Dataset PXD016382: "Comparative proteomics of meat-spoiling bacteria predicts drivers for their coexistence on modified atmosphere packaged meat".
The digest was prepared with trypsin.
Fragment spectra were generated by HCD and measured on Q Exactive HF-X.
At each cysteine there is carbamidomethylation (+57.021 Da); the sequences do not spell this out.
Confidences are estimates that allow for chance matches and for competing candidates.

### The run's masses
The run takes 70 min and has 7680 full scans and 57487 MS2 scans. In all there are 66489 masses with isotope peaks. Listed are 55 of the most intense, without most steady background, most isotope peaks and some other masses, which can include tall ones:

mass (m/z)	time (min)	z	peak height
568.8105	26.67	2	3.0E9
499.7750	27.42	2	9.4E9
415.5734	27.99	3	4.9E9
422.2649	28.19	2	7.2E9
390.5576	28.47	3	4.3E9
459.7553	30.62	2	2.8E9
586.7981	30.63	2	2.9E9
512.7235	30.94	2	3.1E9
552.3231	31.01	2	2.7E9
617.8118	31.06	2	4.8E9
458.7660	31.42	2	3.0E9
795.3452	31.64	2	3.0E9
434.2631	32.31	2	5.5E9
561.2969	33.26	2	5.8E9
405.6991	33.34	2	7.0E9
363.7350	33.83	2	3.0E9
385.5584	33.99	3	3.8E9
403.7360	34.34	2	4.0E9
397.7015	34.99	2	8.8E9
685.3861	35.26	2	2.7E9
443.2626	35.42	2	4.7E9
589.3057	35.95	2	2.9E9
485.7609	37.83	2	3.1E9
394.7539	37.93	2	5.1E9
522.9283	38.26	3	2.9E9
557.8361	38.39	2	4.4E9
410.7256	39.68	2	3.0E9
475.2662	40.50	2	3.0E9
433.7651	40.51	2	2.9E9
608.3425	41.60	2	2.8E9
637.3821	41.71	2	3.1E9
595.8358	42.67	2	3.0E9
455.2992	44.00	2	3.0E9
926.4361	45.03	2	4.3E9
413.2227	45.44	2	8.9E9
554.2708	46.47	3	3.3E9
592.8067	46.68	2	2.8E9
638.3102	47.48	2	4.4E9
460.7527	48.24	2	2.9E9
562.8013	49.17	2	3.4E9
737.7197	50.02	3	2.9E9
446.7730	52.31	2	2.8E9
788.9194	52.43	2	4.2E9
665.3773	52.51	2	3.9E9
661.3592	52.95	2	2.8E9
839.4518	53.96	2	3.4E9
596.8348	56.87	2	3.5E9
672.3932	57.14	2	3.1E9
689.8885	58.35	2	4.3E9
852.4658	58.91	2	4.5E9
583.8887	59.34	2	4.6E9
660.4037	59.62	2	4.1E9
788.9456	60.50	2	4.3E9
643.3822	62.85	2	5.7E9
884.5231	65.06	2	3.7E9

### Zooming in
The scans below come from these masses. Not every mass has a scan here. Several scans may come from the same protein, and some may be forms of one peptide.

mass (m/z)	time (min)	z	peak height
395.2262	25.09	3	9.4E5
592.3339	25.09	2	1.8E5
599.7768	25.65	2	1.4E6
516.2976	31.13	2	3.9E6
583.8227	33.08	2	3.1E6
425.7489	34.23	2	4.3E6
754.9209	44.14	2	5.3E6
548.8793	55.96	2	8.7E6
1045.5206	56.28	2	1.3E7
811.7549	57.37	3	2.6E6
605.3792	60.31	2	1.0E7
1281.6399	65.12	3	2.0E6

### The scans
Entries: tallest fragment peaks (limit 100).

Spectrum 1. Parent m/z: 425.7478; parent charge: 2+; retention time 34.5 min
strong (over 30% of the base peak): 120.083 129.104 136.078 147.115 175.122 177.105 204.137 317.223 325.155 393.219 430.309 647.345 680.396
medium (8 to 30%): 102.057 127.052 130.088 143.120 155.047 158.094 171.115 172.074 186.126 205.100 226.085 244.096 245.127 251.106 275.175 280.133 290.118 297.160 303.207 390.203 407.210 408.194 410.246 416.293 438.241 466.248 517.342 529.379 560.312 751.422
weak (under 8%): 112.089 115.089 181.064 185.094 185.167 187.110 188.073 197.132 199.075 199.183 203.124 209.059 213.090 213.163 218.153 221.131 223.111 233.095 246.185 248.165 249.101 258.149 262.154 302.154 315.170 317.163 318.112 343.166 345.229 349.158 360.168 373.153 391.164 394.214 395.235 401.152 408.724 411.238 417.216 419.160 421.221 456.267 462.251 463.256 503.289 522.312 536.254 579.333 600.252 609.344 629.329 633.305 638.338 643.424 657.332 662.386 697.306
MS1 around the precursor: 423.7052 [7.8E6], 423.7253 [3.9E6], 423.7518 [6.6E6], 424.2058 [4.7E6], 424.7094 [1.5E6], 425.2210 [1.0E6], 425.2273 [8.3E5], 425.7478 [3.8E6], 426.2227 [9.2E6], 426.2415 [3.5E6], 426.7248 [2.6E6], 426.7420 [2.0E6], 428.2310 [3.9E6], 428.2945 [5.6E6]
Peptide call: not identified

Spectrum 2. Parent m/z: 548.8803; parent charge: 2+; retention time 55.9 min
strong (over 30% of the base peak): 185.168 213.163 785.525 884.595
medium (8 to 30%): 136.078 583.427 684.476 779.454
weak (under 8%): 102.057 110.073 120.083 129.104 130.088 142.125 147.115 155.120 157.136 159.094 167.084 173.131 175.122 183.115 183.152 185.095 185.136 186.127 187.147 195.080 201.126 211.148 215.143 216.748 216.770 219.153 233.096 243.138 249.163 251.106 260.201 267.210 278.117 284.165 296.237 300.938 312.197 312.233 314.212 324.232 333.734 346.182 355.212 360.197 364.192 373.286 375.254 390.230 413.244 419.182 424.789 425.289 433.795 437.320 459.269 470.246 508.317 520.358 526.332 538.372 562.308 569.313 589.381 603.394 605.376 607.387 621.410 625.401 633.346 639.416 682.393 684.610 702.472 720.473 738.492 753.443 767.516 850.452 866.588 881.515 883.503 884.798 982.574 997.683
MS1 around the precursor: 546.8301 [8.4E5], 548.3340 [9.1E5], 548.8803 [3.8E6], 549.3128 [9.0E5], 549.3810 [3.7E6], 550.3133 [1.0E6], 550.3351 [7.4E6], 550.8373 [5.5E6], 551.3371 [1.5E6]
Peptide call: VLVTTPLLLK - firm, 99%
Protein: Beta-lactamase-related domain-containing protein (CNY62_10170, A0A1D2LFV7)
What each peak is: {"y1-H2O": 129.104, "y1-NH3": 130.088, "y1": 147.115, "internal-VT-CO": 173.131, "internal-VT-H2O": 183.115, "internal-PL-CO": 183.152, "a2": 185.168, "internal-VT": 201.126, "internal-PL": 211.148, "b2": 213.163, "y2": 260.201, "internal-TPL": 312.197, "b3": 312.233, "internal-LVT": 314.212, "internal-PLL": 324.232, "y6-H2O++": 333.734, "y3": 373.286, "internal-TTPL": 413.244, "y8-H2O++": 433.795, "internal-PLLL": 437.320, "y5": 583.427, "y6": 684.476, "y7-H2O": 767.516, "y7": 785.525, "y8-H2O": 866.588, "y8": 884.595, "y9": 997.683}

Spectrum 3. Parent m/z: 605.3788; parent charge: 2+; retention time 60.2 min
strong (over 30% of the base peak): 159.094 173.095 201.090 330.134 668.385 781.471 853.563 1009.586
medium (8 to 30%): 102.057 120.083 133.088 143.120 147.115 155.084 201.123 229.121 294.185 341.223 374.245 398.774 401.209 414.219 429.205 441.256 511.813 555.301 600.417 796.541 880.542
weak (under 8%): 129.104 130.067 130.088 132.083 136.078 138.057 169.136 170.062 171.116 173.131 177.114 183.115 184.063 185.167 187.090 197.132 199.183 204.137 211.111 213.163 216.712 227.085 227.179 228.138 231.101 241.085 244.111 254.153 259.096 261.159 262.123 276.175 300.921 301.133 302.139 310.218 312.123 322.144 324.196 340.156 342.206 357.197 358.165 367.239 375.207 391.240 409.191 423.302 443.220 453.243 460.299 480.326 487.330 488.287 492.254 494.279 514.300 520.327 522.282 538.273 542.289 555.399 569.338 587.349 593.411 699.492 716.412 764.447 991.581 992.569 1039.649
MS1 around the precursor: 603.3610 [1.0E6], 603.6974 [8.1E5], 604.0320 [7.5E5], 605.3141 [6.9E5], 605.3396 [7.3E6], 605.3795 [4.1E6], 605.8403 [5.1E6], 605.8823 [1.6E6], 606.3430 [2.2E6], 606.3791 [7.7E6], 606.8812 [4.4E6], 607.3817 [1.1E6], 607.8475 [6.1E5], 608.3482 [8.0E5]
Peptide call: GLWGPVIIIGGK - firm, 99%
Protein: Phospholipase A2-like central domain-containing protein (BTBSAS_310003, A0A2X0RXP2)
What each peak is: {"y1-H2O": 129.104, "y1-NH3": 130.088, "a2": 143.120, "y1": 147.115, "immonium W": 159.094, "b2": 171.116, "y2": 204.137, "internal-IGG": 228.138, "internal-GPV": 254.153, "y3": 261.159, "internal-PVI": 310.218, "internal-IIGG": 341.223, "b3": 357.197, "internal-GPVI": 367.239, "y4": 374.245, "y8++": 398.774, "b4": 414.219, "internal-PVII": 423.302, "y5": 487.330, "y10-NH3++": 511.813, "y10++": 520.327, "internal-PVIIIG": 593.411, "y6": 600.417, "y7": 699.492, "y8": 796.541, "y9": 853.563, "y10": 1039.649}
Apparently also in the isolation window: AEEVILNFFK, 2+, precursor 605.34. Ions: b2 201.090, y2 294.185, b3 330.134, b4 429.205, y3 441.256, b5 542.289, y4 555.301, y5 668.385, y6 781.471, y7 880.542, y8 1009.586

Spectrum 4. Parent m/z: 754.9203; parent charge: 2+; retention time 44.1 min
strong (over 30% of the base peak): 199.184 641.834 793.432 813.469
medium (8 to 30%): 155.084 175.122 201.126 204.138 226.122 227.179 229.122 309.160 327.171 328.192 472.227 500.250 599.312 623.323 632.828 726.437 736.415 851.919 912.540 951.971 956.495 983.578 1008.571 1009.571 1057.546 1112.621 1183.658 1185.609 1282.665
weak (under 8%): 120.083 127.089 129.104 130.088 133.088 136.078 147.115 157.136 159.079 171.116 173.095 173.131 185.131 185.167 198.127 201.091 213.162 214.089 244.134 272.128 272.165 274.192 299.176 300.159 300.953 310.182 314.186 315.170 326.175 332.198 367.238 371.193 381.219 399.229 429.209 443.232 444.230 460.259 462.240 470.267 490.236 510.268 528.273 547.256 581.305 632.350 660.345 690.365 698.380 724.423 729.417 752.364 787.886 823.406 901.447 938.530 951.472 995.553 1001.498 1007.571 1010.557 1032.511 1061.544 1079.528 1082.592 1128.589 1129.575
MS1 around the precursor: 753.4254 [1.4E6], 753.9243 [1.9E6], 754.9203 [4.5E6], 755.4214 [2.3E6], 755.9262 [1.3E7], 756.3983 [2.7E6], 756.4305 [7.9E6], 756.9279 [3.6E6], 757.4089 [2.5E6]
Peptide call: IIPGATYGIYQQGK - firm, 99%
Protein: Beta-lactamase-related domain-containing protein (CNY62_10170, A0A1D2LFV7)
What each peak is: {"y1-H2O": 129.104, "y1-NH3": 130.088, "immonium Y": 136.078, "y1": 147.115, "a2": 199.184, "y2": 204.138, "internal-PGA": 226.122, "b2": 227.179, "y3-H2O": 314.186, "y3-NH3": 315.170, "internal-PGAT": 327.171, "y3": 332.198, "y4-NH3": 443.232, "y4": 460.259, "internal-GIYQ": 462.240, "internal-PGATY": 490.236, "internal-PGATYG": 547.256, "y5": 623.323, "y12-H2O++": 632.828, "y12++": 641.834, "y13++": 698.380, "y6": 736.415, "y7": 793.432, "y8": 956.495, "y9": 1057.546, "y10": 1128.589, "y11": 1185.609, "y12": 1282.665}

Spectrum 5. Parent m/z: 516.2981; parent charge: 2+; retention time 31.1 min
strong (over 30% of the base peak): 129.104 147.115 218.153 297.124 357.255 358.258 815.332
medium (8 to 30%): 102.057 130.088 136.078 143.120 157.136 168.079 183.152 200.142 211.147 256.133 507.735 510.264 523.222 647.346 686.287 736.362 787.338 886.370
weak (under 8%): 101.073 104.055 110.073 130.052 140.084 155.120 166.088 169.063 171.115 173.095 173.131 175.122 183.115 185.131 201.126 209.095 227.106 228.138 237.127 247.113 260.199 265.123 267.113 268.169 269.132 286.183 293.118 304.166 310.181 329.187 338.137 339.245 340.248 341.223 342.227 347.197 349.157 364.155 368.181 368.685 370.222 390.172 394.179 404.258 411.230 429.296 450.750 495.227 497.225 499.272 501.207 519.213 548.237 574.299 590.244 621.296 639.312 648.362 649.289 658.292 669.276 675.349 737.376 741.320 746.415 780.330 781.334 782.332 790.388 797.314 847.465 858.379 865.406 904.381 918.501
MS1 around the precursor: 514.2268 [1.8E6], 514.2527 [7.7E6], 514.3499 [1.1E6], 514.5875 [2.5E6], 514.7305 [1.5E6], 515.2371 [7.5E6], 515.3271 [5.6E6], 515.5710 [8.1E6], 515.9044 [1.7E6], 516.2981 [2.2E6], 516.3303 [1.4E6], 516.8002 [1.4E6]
Peptide call: IATVGADGTVK - good, 90%
Protein: BIG2 domain-containing protein (CNY62_02435, A0A1D2KDJ9)
What each peak is: {"y1-H2O": 129.104, "y1-NH3": 130.088, "y1": 147.115, "a2": 157.136, "b2": 185.131, "b3-H2O": 268.169, "b3": 286.183, "y4": 404.258, "y10-H2O++": 450.750, "y7": 647.346, "y8": 746.415, "y9": 847.465, "y10": 918.501}

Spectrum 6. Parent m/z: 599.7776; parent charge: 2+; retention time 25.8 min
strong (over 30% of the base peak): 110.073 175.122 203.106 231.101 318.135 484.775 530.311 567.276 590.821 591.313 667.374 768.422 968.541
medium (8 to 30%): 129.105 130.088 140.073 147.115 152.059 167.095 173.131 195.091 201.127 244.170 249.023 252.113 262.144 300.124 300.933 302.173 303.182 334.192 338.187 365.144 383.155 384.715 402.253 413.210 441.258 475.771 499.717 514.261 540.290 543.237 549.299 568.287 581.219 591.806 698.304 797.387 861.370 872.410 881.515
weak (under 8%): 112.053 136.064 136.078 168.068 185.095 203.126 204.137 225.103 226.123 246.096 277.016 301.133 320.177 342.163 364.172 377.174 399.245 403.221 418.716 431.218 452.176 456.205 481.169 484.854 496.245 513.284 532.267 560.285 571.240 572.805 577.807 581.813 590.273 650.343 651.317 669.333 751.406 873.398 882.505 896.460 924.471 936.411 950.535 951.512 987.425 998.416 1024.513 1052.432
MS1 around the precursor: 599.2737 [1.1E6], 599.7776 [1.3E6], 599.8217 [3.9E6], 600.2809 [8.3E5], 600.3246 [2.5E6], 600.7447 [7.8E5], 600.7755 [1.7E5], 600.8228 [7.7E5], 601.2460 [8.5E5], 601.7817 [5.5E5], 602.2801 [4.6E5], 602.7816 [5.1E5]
Peptide call: LSHYGNYCGK - good, 90%
Protein: Phospholipase A2-like central domain-containing protein (BTBSAS_310003, A0A2X0RXP2)
What each peak is: {"immonium H": 110.073, "y1-H2O": 129.105, "y1-NH3": 130.088, "immonium Y": 136.078, "y1": 147.115, "a2": 173.131, "b2": 201.127, "y2": 204.137, "b3-H2O": 320.177, "b3": 338.187, "y3": 364.172, "y8++": 499.717, "y9++": 543.237, "y6": 698.304, "y7": 861.370, "y8": 998.416, "b9": 1052.432}
Apparently also in the isolation window: TESLTHQVQR, 2+, precursor 599.82. Ions: y1 175.122, b2 231.101, y2 303.182, b3 318.135, y3 402.253, b4 431.218, y4 530.311, b5 532.267, y5 667.374, b6 669.333, y6 768.422, b7 797.387, b8 896.460, y8 968.541

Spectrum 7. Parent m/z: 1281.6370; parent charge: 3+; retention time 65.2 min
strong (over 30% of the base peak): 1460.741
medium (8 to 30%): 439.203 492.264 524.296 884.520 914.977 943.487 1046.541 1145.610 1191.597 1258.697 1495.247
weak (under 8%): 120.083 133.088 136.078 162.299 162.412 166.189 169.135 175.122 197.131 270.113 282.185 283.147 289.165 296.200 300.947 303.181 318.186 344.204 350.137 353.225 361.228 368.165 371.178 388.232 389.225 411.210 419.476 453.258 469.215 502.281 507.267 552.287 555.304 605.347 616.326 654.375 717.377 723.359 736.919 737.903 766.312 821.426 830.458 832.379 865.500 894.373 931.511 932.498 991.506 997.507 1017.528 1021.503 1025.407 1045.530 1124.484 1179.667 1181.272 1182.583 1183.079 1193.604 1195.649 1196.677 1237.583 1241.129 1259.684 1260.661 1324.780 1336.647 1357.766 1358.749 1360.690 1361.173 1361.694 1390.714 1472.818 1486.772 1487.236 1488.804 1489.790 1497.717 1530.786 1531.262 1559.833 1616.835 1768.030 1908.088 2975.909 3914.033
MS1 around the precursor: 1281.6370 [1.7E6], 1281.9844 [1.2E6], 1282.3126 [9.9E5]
Peptide call: no reliable match

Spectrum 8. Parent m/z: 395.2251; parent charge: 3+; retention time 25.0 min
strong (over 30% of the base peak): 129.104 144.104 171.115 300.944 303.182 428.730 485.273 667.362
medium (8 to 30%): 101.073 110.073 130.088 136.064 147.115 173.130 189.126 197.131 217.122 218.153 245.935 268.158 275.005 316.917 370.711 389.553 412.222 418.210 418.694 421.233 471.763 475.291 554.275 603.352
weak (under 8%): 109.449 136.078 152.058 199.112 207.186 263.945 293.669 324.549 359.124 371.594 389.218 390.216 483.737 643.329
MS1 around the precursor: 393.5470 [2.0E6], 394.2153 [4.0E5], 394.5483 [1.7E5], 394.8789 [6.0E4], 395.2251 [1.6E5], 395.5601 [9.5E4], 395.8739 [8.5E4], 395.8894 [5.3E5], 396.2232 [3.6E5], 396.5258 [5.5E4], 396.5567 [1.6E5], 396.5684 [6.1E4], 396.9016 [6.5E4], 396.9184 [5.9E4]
Peptide call: QLTTHQSGLAK - firm, 99%
Protein: Beta-lactamase-related domain-containing protein (CNY62_10170, A0A1D2LFV7)
What each peak is: {"a1": 101.073, "immonium H": 110.073, "y1-H2O": 129.104, "y1-NH3": 130.088, "y1": 147.115, "y2": 218.153, "y6-NH3++": 293.669, "y7++": 370.711, "precursor-H2O+++": 389.218, "precursor-NH3+++": 389.553, "b8-H2O++": 418.210, "y8++": 421.233, "y9++": 471.763, "y5": 475.291, "y6": 603.352}

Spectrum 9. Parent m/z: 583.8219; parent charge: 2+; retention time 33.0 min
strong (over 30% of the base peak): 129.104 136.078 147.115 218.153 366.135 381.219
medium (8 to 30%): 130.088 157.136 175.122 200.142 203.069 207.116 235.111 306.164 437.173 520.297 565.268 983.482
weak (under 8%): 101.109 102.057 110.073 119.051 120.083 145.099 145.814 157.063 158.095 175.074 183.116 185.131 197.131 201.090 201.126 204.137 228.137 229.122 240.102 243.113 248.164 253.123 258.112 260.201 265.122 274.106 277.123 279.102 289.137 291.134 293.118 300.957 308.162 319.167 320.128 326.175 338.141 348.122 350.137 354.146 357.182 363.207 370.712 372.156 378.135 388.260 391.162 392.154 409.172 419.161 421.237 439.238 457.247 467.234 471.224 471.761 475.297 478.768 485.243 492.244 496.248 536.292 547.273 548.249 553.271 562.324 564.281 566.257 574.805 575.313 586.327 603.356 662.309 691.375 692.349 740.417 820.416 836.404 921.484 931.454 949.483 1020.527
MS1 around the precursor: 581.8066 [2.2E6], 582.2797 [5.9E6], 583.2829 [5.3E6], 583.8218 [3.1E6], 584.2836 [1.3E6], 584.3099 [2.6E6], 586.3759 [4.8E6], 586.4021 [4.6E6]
Relative to scan 8, this peptide measures about 17.02 Da lighter. Shared peaks include scan 8's y1, y2, y5, y6, y7++, y8++ and y9++.
Peptide call: [-17.0265]-QLTTHQSGLAK - firm, 99%
Protein: Beta-lactamase-related domain-containing protein (CNY62_10170, A0A1D2LFV7)
What each peak is: {"immonium K": 101.109, "immonium H": 110.073, "y1-H2O": 129.104, "y1-NH3": 130.088, "y1": 147.115, "a2": 197.131, "y2-H2O": 200.142, "y2-NH3": 201.126, "b2-H2O": 207.116, "y2": 218.153, "b3-H2O": 308.162, "b3": 326.175, "y7++": 370.712, "y4": 388.260, "y8++": 421.237, "y9++": 471.761, "y5": 475.297, "a5": 536.292, "b5": 564.281, "precursor-NH3++": 575.313, "y6-NH3": 586.327, "y6": 603.356, "b6": 692.349, "y7": 740.417, "b8": 836.404, "b9": 949.483, "b10": 1020.527}

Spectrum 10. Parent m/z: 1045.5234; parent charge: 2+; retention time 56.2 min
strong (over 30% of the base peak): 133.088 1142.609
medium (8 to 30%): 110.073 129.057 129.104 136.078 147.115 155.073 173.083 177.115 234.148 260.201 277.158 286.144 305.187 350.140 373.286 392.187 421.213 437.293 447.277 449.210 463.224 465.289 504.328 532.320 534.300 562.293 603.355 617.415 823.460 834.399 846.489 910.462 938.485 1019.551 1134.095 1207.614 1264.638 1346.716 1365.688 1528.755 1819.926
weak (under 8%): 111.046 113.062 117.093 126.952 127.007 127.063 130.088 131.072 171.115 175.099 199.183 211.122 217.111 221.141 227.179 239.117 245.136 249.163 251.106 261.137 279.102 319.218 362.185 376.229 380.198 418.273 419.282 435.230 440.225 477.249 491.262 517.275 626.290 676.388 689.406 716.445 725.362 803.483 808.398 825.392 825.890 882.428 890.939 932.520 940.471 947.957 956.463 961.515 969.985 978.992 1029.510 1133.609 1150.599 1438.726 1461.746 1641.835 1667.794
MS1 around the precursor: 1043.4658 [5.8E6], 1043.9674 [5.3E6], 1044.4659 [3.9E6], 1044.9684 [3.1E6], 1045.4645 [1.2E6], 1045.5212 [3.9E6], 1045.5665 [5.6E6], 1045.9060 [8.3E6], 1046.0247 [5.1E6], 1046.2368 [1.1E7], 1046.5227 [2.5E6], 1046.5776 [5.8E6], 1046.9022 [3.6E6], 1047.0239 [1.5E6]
Peptide call: VADYLYTGGMSESIANLASK - firm, 99%
Protein: ABC transporter permease (BTBSAS_90115, A0A1D2KYL0)
What each peak is: {"y1-H2O": 129.104, "y1-NH3": 130.088, "immonium Y": 136.078, "y1": 147.115, "b2": 171.115, "y2": 234.148, "b3": 286.144, "y3": 305.187, "internal-ADY": 350.140, "internal-DYL": 392.187, "y4": 418.273, "a4": 421.213, "internal-LYTG": 435.230, "internal-YLY": 440.225, "b4": 449.210, "internal-ADYL": 463.224, "y5": 532.320, "a5": 534.300, "b5": 562.293, "y6": 603.355, "y7": 716.445, "b6": 725.362, "b7-H2O": 808.398, "y9": 932.520, "y10": 1019.551, "y11": 1150.599, "y12": 1207.614, "y13": 1264.638, "y14": 1365.688, "y15": 1528.755, "y16": 1641.835}

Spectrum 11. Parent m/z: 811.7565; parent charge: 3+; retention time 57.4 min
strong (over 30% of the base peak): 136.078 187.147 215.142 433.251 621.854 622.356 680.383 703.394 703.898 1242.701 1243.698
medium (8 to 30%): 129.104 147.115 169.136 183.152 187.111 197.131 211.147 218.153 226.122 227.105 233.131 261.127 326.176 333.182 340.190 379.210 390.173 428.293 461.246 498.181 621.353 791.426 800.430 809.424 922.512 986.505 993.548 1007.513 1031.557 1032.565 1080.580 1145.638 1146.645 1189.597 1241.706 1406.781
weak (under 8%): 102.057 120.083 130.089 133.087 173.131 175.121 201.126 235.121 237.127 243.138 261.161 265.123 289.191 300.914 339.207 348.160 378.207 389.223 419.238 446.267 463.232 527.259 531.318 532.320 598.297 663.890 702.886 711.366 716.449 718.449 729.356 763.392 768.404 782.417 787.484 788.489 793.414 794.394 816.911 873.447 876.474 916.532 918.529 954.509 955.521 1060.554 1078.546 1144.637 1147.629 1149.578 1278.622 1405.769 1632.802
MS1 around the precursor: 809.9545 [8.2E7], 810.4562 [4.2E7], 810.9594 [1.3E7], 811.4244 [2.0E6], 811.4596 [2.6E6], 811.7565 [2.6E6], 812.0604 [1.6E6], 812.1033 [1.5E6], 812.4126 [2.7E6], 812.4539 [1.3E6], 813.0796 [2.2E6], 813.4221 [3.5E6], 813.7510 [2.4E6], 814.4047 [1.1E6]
Peptide call: no peptide assigned

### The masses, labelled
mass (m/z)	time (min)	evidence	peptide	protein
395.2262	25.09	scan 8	QLTTHQSGLAK	Beta-lactamase-related domain-containing protein (A0A1D2LFV7)
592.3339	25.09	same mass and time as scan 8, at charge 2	QLTTHQSGLAK	Beta-lactamase-related domain-containing protein (A0A1D2LFV7)
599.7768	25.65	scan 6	LSHYGNYCGK	Phospholipase A2-like central domain-containing protein (A0A2X0RXP2)
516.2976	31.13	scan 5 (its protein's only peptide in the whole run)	IATVGADGTVK	BIG2 domain-containing protein (A0A1D2KDJ9) (rests on one peptide)
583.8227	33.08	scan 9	[-17.0265]-QLTTHQSGLAK	Beta-lactamase-related domain-containing protein (A0A1D2LFV7)
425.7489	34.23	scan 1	unknown	-
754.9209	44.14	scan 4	IIPGATYGIYQQGK	Beta-lactamase-related domain-containing protein (A0A1D2LFV7)
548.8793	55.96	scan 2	VLVTTPLLLK	Beta-lactamase-related domain-containing protein (A0A1D2LFV7)
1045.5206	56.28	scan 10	VADYLYTGGMSESIANLASK	ABC transporter permease (A0A1D2KYL0)
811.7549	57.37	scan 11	unknown	-
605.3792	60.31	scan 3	GLWGPVIIIGGK	Phospholipase A2-like central domain-containing protein (A0A2X0RXP2)
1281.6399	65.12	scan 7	unknown	-

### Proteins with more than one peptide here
- Scans 2, 4, 8 and 9: 3 peptides of Beta-lactamase-related domain-containing protein (CNY62_10170, A0A1D2LFV7). These scans cover residues 16-29, 61-70 and 99-109 of its 332 residues.
- Scans 3 and 6: 2 peptides of Phospholipase A2-like central domain-containing protein (BTBSAS_310003, A0A2X0RXP2). These scans cover residues 112-123 and 125-134 of its 199 residues.